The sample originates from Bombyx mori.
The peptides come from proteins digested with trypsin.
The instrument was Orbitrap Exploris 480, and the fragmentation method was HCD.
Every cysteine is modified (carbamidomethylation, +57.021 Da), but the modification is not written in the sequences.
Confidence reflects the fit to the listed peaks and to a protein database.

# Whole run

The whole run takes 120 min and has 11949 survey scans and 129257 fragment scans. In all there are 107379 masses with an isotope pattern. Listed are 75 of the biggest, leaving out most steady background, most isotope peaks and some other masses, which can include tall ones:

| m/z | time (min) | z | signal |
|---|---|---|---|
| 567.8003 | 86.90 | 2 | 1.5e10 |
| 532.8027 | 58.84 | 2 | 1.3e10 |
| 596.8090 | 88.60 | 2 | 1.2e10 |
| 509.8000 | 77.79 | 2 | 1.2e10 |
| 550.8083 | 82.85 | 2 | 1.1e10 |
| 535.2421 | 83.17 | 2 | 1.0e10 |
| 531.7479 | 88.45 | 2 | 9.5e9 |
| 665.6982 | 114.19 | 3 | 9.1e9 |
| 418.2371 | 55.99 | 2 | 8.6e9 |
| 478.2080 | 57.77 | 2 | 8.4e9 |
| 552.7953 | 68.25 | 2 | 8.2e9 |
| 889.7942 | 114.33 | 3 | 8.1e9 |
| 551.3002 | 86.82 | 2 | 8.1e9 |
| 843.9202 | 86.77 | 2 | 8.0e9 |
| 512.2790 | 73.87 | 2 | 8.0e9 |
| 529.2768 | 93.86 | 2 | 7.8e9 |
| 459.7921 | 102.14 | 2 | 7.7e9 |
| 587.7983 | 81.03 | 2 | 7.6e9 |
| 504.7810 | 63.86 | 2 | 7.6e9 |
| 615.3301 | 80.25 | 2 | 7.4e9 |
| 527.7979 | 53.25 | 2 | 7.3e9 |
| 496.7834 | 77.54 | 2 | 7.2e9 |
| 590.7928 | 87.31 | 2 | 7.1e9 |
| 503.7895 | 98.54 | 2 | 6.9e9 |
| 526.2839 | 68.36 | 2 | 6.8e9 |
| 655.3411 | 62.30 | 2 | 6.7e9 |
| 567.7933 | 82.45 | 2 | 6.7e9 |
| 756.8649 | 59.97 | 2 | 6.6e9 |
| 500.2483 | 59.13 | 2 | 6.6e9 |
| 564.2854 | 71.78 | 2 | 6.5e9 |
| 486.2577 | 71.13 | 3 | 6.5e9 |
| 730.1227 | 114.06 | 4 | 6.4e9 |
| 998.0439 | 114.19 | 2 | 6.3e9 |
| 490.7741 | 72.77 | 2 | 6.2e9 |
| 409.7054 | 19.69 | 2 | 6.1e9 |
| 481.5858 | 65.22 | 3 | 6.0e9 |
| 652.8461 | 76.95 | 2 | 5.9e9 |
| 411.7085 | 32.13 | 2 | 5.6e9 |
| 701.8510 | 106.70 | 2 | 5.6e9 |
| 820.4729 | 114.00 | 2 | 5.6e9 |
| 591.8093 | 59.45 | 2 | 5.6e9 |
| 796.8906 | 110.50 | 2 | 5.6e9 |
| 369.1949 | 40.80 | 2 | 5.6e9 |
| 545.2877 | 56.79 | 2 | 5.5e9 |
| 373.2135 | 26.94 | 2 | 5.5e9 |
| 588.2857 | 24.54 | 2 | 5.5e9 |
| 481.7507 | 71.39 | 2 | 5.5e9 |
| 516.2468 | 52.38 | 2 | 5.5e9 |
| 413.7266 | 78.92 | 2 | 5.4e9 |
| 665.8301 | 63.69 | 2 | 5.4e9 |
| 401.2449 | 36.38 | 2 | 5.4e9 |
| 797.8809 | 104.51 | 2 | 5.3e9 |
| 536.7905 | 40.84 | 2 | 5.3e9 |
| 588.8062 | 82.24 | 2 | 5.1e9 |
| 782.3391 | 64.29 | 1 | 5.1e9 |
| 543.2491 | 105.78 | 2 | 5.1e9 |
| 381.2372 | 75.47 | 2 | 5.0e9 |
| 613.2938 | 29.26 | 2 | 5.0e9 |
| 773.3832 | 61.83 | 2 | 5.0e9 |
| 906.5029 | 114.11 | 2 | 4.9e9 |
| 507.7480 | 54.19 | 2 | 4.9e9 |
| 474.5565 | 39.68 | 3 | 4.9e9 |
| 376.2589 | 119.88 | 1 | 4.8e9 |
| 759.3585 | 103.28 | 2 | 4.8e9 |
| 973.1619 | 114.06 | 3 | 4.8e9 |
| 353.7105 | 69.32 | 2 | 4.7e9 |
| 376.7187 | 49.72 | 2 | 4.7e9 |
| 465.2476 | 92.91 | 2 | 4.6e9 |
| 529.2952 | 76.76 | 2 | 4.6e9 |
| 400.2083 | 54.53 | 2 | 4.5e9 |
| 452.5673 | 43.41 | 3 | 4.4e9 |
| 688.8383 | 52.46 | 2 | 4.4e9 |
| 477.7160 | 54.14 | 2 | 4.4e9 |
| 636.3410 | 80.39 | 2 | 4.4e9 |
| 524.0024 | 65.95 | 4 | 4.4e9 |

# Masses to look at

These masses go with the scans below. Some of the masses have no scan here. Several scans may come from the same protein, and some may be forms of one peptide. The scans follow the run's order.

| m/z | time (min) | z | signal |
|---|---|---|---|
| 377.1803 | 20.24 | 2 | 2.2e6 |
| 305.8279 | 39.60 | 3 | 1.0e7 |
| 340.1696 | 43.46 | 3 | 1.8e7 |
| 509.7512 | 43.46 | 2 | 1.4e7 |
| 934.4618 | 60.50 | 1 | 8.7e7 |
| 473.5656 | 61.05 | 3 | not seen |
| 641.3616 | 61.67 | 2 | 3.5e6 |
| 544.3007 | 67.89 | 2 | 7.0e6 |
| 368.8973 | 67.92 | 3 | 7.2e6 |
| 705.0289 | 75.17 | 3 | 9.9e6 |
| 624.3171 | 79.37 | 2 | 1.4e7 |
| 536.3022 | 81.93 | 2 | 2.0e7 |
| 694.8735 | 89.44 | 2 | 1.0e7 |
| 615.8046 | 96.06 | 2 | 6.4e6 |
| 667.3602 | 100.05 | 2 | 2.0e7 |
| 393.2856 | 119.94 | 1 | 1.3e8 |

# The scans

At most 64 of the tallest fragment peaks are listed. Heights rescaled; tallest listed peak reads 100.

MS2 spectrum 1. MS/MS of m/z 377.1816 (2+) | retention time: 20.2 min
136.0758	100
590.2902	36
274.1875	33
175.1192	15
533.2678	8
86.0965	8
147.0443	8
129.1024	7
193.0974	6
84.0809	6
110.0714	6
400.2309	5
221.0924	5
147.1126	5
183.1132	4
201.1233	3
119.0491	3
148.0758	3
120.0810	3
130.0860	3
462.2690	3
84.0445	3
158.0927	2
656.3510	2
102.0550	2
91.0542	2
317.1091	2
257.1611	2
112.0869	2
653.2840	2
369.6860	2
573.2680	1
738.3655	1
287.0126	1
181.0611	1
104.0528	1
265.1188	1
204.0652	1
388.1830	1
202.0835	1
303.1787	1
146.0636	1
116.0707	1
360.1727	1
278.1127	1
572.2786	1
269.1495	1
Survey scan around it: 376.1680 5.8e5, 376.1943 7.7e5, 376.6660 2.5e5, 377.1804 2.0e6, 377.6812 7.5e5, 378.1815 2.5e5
Fragment assignments: 175.1192: y1+, 274.1875: y2+, 533.2678: y5+, 590.2902: y6+, 221.0924: b2+, 278.1127: b3+, 158.0927: y1-NH3+, 257.1611: y2-NH3+, 572.2786: y6-H2O+, 573.2680: y6-NH3+, 193.0974: a2+, 202.0835: internal GGS, 317.1091: internal GGSD, 112.0869: imm R-NH3, 136.0758: imm Y
Putative peptide: YGGSDVR
Certainty: secure
Source protein: RNA helicase (BmVLG, O01378)

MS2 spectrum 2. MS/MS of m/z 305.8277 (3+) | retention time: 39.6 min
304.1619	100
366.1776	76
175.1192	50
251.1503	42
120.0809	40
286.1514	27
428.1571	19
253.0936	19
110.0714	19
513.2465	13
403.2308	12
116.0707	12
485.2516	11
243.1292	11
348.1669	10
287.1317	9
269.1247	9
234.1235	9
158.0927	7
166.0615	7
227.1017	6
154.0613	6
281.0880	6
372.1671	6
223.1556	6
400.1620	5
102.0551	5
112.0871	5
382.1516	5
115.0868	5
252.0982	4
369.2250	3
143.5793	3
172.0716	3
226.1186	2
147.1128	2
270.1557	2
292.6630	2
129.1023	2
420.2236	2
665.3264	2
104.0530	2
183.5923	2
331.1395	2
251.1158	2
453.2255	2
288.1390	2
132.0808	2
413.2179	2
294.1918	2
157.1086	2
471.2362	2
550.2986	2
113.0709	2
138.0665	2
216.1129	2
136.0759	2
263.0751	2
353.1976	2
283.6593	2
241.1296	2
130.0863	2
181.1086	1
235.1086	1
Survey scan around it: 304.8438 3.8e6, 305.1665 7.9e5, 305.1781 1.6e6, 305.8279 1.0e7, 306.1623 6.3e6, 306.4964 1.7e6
Fragment assignments: 175.1192: y1+, 304.1619: y2+, 403.2308: y3+, 550.2986: y4+, 665.3264: y5+, 251.1503: b2+, 366.1776: b3+, 183.5923: b3++, 513.2465: b4+, 157.1086: y1-H2O+, 158.0927: y1-NH3+, 286.1514: y2-H2O+, 287.1317: y2-NH3+, 143.5793: y2-H2O++, 348.1669: b3-H2O+, 223.1556: a2+, 485.2516: a4+, 253.0936: internal HD, 400.1620: internal HDF, 102.0551: imm E, 110.0714: imm H, 112.0871: imm R-NH3, 120.0809: imm F
Putative peptide: LHDFVER
Certainty: secure
Source protein: RNA helicase (BmVLG, O01378)

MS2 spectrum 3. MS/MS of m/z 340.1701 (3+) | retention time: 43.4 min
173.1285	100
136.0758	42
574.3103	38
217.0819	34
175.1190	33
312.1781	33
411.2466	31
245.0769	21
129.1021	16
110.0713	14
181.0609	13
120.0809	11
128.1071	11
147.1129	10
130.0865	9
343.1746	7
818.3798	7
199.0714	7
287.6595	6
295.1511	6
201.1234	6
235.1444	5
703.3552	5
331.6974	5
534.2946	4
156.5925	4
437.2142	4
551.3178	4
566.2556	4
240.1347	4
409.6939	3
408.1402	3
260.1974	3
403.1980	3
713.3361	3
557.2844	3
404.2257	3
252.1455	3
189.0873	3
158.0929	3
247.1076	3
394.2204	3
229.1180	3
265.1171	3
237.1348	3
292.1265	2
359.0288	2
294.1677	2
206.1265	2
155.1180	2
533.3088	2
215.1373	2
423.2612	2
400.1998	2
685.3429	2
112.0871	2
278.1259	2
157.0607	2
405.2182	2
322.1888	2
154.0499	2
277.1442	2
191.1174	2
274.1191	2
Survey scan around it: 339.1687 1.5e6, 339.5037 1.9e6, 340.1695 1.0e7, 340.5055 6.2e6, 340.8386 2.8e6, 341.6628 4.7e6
Fragment assignments: 175.1190: y1+, 312.1781: y2+, 156.5925: y2++, 411.2466: y3+, 206.1265: y3++, 574.3103: y4+, 287.6595: y4++, 703.3552: y5+, 818.3798: y6+, 409.6939: y6++, 201.1234: b2+, 158.0929: y1-NH3+, 294.1677: y2-H2O+, 295.1511: y2-NH3+, 394.2204: y3-NH3+, 557.2844: y4-NH3+, 685.3429: y5-H2O+, 343.1746: y5-H2O++, 173.1285: a2+, 217.0819: internal DE-CO, 229.1180: internal ID, 237.1348: internal VH, 245.0769: internal DE, 400.1998: internal YVH, 408.1402: internal DEY, 110.0713: imm H, 112.0871: imm R-NH3, 136.0758: imm Y
Putative peptide: SIDEYVHR
Certainty: secure
Source protein: RNA helicase (BmVLG, O01378)

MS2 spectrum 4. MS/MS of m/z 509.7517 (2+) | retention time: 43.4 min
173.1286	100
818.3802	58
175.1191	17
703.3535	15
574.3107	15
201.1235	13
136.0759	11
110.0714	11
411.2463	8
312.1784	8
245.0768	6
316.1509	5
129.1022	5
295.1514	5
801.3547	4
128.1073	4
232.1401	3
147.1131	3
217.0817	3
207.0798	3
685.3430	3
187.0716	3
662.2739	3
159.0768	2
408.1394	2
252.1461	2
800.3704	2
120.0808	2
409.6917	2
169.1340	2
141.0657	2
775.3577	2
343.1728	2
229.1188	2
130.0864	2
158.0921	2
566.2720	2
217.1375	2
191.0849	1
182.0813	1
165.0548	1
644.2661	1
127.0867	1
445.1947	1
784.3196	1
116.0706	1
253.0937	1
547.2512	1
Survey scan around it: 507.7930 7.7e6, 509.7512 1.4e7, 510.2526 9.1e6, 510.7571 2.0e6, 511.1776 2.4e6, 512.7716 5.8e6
Same neutral mass as scan 3, in a different charge state and at about the same time. The peaks in common include that scan's b2+, y1+, y2+, y3+, y4+, y5+, y6+ and y6++.
Fragment assignments: 175.1191: y1+, 312.1784: y2+, 411.2463: y3+, 574.3107: y4+, 703.3535: y5+, 818.3802: y6+, 409.6917: y6++, 201.1235: b2+, 316.1509: b3+, 445.1947: b4+, 158.0921: y1-NH3+, 295.1514: y2-NH3+, 685.3430: y5-H2O+, 343.1728: y5-H2O++, 800.3704: y6-H2O+, 801.3547: y6-NH3+, 173.1286: a2+, 217.0817: internal DE-CO, 229.1188: internal ID, 245.0768: internal DE, 408.1394: internal DEY, 110.0714: imm H, 136.0759: imm Y
Putative peptide: SIDEYVHR
Certainty: secure
Source protein: RNA helicase (BmVLG, O01378)

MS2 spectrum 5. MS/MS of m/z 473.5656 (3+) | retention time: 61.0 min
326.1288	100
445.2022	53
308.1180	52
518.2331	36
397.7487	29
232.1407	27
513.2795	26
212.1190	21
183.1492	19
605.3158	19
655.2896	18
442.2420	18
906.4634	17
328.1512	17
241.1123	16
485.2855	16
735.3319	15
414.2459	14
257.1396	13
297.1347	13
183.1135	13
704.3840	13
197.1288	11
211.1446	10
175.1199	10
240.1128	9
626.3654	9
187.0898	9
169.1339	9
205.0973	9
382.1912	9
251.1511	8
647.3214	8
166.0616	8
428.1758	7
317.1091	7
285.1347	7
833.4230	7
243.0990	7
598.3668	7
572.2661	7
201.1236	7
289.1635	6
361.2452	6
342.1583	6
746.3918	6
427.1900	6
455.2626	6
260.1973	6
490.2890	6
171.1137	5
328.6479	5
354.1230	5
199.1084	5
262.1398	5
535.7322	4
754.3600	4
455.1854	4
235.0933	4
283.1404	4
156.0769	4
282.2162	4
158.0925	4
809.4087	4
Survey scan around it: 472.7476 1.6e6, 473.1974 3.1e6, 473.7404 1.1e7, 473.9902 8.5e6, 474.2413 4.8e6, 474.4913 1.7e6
Fragment assignments: 289.1635: y5++, 809.4087: y7+, 906.4634: y8+, 235.0933: a2+
Putative peptide: MMLHPTMVETTK
Certainty: probable
Source protein: RNA helicase (BmVLG, O01378)

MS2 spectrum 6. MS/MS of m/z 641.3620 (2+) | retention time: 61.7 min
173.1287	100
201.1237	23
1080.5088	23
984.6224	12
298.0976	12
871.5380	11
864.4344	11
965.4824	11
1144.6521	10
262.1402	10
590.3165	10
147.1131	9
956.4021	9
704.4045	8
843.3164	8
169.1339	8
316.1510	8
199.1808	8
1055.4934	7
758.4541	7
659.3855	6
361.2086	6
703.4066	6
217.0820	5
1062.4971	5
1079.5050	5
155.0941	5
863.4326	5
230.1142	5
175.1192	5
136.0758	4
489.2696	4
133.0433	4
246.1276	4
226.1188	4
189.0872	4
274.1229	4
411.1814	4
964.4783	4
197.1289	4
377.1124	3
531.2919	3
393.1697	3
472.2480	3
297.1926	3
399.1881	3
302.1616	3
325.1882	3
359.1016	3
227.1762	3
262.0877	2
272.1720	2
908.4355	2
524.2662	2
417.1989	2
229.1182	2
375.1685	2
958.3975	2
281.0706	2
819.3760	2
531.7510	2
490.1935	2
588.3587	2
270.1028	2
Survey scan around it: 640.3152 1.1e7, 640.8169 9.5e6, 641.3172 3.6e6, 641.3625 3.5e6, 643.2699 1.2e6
Fragment assignments: 175.1192: y1+, 659.3855: y7+, 758.4541: y8+, 871.5380: y9+, 984.6224: y10+, 1144.6521: y11+, 298.0976: b2+, 411.1814: b3+, 524.2662: b4+, 393.1697: b3-H2O+, 270.1028: a2+, 133.0433: imm C(cam)
Putative peptide: HCILVATAVAAR
Certainty: secure
Source protein: RNA helicase (BmVLG, O01378)
Likely co-fragmented peptide: SLDTCLTQVDK, 2+, precursor 640.32. Ions: 147.1131: y1+, 201.1237: b2+, 262.1402: y2+, 316.1510: b3+, 361.2086: y3+, 417.1989: b4+, 489.2696: y4+, 590.3165: y5+, 863.4326: y7+, 964.4783: y8+, 1079.5050: y9+

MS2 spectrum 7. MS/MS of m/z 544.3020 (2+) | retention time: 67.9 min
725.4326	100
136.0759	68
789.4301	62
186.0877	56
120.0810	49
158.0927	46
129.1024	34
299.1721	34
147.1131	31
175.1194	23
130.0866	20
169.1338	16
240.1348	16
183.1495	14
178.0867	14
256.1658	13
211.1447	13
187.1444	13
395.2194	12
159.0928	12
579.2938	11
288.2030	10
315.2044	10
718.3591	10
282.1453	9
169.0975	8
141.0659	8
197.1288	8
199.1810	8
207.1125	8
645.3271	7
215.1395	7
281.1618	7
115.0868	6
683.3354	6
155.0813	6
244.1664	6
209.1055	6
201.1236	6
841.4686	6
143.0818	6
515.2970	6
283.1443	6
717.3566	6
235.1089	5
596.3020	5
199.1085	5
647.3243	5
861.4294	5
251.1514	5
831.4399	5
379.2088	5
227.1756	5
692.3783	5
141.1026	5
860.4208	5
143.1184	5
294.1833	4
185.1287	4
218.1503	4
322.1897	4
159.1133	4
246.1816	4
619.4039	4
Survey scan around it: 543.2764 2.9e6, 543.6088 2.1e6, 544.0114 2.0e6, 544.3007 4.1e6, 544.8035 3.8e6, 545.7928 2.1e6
Fragment assignments: 175.1194: y1+, 579.2938: y5+, 692.3783: y6+, 789.4301: y7+, 395.2194: y7++, 186.0877: b2+, 299.1721: b3+, 515.2970: y5-CH4SO+, 725.4326: y7-CH4SO+, 281.1618: b3-H2O+, 282.1453: b3-NH3+, 158.0927: a2+
Putative peptide: NAIPIIM[Oxidation]SGR
Certainty: secure
Source protein: RNA helicase (BmVLG, O01378)

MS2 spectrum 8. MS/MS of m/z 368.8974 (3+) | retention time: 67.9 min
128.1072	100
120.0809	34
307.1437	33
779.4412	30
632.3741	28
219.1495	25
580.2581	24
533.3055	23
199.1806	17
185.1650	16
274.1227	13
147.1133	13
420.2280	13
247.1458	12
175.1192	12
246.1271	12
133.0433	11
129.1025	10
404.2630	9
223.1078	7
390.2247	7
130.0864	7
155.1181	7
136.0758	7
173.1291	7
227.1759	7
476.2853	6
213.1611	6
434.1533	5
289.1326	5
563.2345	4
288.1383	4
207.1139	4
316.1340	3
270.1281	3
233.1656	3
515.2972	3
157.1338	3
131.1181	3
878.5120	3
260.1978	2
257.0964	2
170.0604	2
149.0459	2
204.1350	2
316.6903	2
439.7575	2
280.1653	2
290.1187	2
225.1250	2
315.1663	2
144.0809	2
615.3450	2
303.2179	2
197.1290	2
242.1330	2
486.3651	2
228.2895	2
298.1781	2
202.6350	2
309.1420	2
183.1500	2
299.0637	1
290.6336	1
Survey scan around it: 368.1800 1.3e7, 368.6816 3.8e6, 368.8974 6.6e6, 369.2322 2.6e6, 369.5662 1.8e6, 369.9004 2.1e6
Fragment assignments: 175.1192: y1+, 303.2179: y2+, 404.2630: y3+, 202.6350: y3++, 533.3055: y4+, 632.3741: y5+, 316.6903: y5++, 779.4412: y6+, 390.2247: y6++, 878.5120: y7+, 439.7575: y7++, 227.1759: b2+, 515.2972: y4-H2O+, 615.3450: y5-NH3+, 199.1806: a2+, 120.0809: imm F
Putative peptide: ILVFVETKR
Certainty: secure
Source protein: RNA helicase (BmVLG, O01378)

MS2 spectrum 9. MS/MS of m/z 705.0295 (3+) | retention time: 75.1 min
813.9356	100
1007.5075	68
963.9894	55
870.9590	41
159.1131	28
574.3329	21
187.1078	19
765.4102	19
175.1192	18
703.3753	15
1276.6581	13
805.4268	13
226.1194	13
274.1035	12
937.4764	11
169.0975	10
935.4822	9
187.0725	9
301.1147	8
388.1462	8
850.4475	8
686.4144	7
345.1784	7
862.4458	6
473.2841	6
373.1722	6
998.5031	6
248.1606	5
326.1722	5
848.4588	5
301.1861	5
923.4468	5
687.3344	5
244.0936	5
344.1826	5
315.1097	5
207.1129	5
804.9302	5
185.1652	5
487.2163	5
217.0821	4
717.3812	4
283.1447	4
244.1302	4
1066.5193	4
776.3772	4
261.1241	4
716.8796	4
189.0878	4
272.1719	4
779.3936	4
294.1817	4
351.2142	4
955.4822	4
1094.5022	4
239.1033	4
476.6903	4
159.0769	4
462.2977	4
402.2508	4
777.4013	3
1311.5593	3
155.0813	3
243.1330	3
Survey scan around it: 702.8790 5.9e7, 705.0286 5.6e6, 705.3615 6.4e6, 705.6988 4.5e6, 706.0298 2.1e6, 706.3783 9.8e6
Fragment assignments: 175.1192: y1+, 402.2508: y3+, 473.2841: y4+, 574.3329: y5+, 703.3753: y6+, 850.4475: y7+, 937.4764: y8+, 1066.5193: y9+, 1276.6581: y11+, 716.8796: y12++, 765.4102: y13++, 813.9356: y14++, 870.9590: y15++, 935.4822: y16++, 963.9894: y17++, 1007.5075: y18++, 187.1078: b2+, 244.1302: b3+, 373.1722: b4+, 487.2163: b5+, 804.9302: y14-H2O++, 805.4268: y14-NH3++, 862.4458: y15-NH3++, 955.4822: y17-NH3++, 998.5031: y18-H2O++, 169.0975: b2-H2O+, 226.1194: b3-H2O+, 159.1131: a2+, 345.1784: a4+, 159.0769: internal GE-CO, 187.0725: internal GE, 189.0878: internal ES-CO, 217.0821: internal ES, 243.1330: internal IE, 244.0936: internal EN, 274.1035: internal SGE, 301.1147: internal GEN, 351.2142: internal PPR, 388.1462: internal SGEN, 717.3812: y12++ M+1
Putative peptide: VSGENPPRPIESFETANLR
Certainty: uncertain
Competing matches: VSGENPPRPLESFETANLR (uncertain)
The I/L forms fit the peaks equally well.
Source protein: RNA helicase (BmVLG, O01378)

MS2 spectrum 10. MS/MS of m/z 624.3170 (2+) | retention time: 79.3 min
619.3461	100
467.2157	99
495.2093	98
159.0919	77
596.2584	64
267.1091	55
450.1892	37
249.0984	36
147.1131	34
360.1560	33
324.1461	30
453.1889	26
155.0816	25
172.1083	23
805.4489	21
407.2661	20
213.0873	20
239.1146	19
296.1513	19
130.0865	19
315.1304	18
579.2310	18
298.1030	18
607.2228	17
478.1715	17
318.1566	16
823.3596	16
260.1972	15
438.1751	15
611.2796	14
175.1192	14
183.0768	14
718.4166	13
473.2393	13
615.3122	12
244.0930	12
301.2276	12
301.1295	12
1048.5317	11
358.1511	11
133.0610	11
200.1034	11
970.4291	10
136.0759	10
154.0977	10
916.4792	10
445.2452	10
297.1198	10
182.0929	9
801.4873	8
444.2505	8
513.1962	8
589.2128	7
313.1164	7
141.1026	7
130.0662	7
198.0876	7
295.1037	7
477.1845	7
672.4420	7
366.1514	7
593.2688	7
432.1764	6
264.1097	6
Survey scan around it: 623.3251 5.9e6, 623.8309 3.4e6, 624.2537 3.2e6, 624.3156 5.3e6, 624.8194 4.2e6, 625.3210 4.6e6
Fragment assignments: 147.1131: y1+, 260.1972: y2+, 407.2661: y3+, 619.3461: y5+, 718.4166: y6+, 805.4489: y7+, 1048.5317: y9+, 200.1034: b2+, 315.1304: b3+, 130.0865: y1-NH3+, 916.4792: y8-NH3+, 182.0929: b2-H2O+, 183.0768: b2-NH3+, 297.1198: b3-H2O+, 298.1030: b3-NH3+, 513.1962: b5-NH3+, 611.2796: b6-H2O+, 823.3596: b8-H2O+, 970.4291: b9-H2O+, 172.1083: a2+, 615.3122: parent-H2O++, 360.1560: internal PDF, 473.2393: internal PDFL
Putative peptide: QADQSVPDFLK
Certainty: secure
Source protein: RNA helicase (BmVLG, O01378)

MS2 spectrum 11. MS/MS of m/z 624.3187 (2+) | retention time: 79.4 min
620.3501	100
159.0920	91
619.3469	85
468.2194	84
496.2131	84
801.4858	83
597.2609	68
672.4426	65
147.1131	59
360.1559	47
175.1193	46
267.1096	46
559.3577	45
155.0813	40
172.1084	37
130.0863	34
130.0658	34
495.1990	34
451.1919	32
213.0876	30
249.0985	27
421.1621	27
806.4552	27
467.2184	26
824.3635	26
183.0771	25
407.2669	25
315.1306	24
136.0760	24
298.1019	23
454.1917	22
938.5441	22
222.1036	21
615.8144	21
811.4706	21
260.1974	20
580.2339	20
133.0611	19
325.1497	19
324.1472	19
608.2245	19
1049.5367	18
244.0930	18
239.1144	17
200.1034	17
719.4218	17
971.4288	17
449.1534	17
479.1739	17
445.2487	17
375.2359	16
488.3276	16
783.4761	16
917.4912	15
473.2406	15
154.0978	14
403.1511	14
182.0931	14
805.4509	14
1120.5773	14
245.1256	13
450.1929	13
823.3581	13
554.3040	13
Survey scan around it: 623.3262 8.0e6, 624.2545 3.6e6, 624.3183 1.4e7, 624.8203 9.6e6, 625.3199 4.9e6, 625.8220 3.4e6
Same precursor as scan 10 and at about the same time. The peaks in common include that scan's b2+, b3+, y1+, y2+, y3+, y5+ and y7+.
Fragment assignments: 147.1131: y1+, 260.1974: y2+, 407.2669: y3+, 619.3469: y5+, 805.4509: y7+, 200.1034: b2+, 315.1306: b3+, 130.0863: y1-NH3+, 182.0931: b2-H2O+, 183.0771: b2-NH3+, 298.1019: b3-NH3+, 823.3581: b8-H2O+, 172.1084: a2+, 360.1559: internal PDF, 473.2406: internal PDFL
Putative peptide: QADQSVPDFLK
Certainty: secure
Source protein: RNA helicase (BmVLG, O01378)

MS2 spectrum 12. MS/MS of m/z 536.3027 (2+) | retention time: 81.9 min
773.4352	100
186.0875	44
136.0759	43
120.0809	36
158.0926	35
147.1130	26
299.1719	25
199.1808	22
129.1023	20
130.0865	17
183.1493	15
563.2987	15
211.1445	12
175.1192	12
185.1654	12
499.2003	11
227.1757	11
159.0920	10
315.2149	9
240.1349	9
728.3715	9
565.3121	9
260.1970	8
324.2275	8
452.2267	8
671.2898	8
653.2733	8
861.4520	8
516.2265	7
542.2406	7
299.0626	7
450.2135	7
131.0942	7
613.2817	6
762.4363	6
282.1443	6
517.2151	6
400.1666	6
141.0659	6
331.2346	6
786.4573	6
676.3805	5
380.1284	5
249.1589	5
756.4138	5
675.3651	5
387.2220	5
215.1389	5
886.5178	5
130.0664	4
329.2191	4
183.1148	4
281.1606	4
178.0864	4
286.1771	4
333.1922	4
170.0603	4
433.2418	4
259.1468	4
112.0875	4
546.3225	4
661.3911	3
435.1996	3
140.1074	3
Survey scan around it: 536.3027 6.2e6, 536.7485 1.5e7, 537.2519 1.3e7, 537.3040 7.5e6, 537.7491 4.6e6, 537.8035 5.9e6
Relative to scan 7, this peptide measures about 16.00 Da lighter. The peaks in common include that scan's b2+, b3+ and y1+. Shifted by that mass, divided by the ion's charge: that scan's y5+ to 563.2987, y6+ to 676.3805, y7+ to 773.4352, y7++ to 387.2220.
Fragment assignments: 175.1192: y1+, 450.2135: y4+, 563.2987: y5+, 676.3805: y6+, 773.4352: y7+, 387.2220: y7++, 886.5178: y8+, 186.0875: b2+, 299.1719: b3+, 756.4138: y7-NH3+, 281.1606: b3-H2O+, 282.1443: b3-NH3+, 158.0926: a2+, 324.2275: internal IPI, 112.0875: imm R-NH3
Putative peptide: NAIPIIMSGR
Certainty: secure
Source protein: RNA helicase (BmVLG, O01378)

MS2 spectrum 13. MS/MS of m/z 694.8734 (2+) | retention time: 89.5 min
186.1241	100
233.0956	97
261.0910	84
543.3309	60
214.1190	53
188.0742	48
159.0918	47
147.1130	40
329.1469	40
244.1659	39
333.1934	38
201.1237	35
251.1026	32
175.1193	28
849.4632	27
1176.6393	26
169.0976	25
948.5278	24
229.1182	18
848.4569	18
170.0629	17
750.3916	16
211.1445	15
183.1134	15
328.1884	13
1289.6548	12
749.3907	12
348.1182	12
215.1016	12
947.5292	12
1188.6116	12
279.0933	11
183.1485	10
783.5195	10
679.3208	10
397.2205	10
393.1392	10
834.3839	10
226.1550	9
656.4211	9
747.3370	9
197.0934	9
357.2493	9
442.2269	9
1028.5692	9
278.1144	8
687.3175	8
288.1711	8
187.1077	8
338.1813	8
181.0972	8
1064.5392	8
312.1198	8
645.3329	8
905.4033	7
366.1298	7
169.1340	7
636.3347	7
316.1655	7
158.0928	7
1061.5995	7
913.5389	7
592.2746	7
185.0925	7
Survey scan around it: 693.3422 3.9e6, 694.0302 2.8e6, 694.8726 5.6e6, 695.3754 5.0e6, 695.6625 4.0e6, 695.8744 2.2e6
Fragment assignments: 147.1130: y1+, 244.1659: y2+, 357.2493: y3+, 749.3907: y6+, 848.4569: y7+, 947.5292: y8+, 214.1190: b2+, 329.1469: b3+, 442.2269: b4+, 226.1550: y2-H2O+, 197.0934: b2-NH3+, 312.1198: b3-NH3+, 186.1241: a2+, 328.1884: internal VDI, 393.1392: internal NYD
Putative peptide: NVDIVVNYDLPK
Certainty: secure
Source protein: RNA helicase (BmVLG, O01378)

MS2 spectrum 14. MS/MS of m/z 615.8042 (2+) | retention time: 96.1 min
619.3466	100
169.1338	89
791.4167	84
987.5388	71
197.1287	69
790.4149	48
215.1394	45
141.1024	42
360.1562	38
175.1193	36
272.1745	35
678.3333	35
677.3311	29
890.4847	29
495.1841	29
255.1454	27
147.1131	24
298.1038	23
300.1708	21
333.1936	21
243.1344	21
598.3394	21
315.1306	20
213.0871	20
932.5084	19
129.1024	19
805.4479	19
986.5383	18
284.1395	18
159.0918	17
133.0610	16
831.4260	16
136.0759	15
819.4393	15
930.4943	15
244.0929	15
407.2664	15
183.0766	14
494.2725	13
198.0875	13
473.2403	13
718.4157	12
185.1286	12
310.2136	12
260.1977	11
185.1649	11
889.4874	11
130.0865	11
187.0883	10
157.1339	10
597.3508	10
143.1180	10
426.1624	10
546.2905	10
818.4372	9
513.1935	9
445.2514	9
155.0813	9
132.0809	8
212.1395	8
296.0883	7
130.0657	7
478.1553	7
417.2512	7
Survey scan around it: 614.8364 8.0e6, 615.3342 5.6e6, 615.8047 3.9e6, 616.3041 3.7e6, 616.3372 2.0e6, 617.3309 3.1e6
Compared with scan 10, the neutral mass is about 17.03 Da lighter. Recurring here: that scan's y1+, y2+, y3+, y5+, y6+ and y7+. Moved by the same mass: scan 10's b2+ to 183.0766, b3+ to 298.1038.
Fragment assignments: 147.1131: y1+, 260.1977: y2+, 407.2664: y3+, 619.3466: y5+, 718.4157: y6+, 805.4479: y7+, 183.0766: b2+, 298.1038: b3+, 426.1624: b4+, 513.1935: b5+, 129.1024: y1-H2O+, 130.0865: y1-NH3+, 495.1841: b5-H2O+, 155.0813: a2+
Putative peptide: [Gln->pyro-Glu]-QADQSVPDFLK
Certainty: secure
Source protein: RNA helicase (BmVLG, O01378)
Likely co-fragmented peptide: LEPVIMELER, 2+, precursor 614.83. Ions: 175.1193: y1+, 243.1344: b2+, 546.2905: y4+, 677.3311: y5+, 790.4149: y6+, 889.4874: y7+, 986.5383: y8+

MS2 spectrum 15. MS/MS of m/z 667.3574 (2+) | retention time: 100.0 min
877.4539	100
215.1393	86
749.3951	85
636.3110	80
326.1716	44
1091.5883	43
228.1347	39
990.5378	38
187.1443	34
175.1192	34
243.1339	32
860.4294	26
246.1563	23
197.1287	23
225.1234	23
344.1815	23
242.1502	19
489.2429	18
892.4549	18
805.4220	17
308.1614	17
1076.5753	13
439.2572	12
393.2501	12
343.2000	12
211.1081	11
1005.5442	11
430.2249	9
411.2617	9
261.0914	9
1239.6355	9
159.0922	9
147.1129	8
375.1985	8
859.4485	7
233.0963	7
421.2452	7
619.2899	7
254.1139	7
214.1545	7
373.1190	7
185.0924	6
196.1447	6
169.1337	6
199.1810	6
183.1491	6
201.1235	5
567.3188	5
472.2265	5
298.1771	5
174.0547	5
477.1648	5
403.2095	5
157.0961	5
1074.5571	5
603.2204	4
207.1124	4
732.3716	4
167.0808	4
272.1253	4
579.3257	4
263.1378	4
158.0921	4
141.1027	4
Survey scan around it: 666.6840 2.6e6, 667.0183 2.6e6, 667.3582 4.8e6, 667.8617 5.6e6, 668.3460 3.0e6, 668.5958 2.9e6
Fragment assignments: 175.1192: y1+, 246.1563: y2+, 375.1985: y3+, 489.2429: y4+, 636.3110: y5+, 749.3951: y6+, 877.4539: y7+, 990.5378: y8+, 1091.5883: y9+, 243.1339: b2+, 344.1815: b3+, 158.0921: y1-NH3+, 619.2899: y5-NH3+, 732.3716: y6-NH3+, 859.4485: y7-H2O+, 860.4294: y7-NH3+, 430.2249: y7-H2O++, 1074.5571: y9-NH3+, 225.1234: b2-H2O+, 326.1716: b3-H2O+, 439.2572: b4-H2O+, 567.3188: b5-H2O+, 215.1393: a2+, 214.1545: internal LQ-CO, 242.1502: internal LQ, 343.2000: internal TLQ
Putative peptide: ELTLQIFNEAR
Certainty: secure
Source protein: RNA helicase (BmVLG, O01378)

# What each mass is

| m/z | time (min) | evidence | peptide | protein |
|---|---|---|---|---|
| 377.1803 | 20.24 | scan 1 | YGGSDVR | BmVLG |
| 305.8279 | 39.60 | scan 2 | LHDFVER | BmVLG |
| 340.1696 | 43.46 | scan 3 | SIDEYVHR | BmVLG |
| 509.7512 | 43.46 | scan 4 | SIDEYVHR | BmVLG |
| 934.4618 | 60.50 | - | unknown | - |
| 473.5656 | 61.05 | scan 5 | MMLHPTMVETTK | BmVLG |
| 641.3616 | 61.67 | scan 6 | HCILVATAVAAR | BmVLG |
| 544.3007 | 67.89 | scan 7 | NAIPIIM[Oxidation]SGR | BmVLG |
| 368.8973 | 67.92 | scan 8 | ILVFVETKR | BmVLG |
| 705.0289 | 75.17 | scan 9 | VSGENPPRPIESFETANLR (I or L uncertain) | BmVLG |
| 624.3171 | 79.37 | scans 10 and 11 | QADQSVPDFLK | BmVLG |
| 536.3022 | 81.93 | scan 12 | NAIPIIMSGR | BmVLG |
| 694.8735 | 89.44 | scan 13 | NVDIVVNYDLPK | BmVLG |
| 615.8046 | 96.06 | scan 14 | [Gln->pyro-Glu]-QADQSVPDFLK | BmVLG |
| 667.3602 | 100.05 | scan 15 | ELTLQIFNEAR | BmVLG |
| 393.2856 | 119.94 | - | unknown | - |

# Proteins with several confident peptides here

- Scans 1, 2, 3, 4, 5, 6, 7, 8, 9, 10, 11, 12, 13, 14 and 15: 11 peptides of RNA helicase (BmVLG, O01378). These scans cover residues 170-188, 209-218, 268-278, 318-324, 355-366, 434-442, 482-493, 499-518, 553-563 and 575-581 of its 601 residues.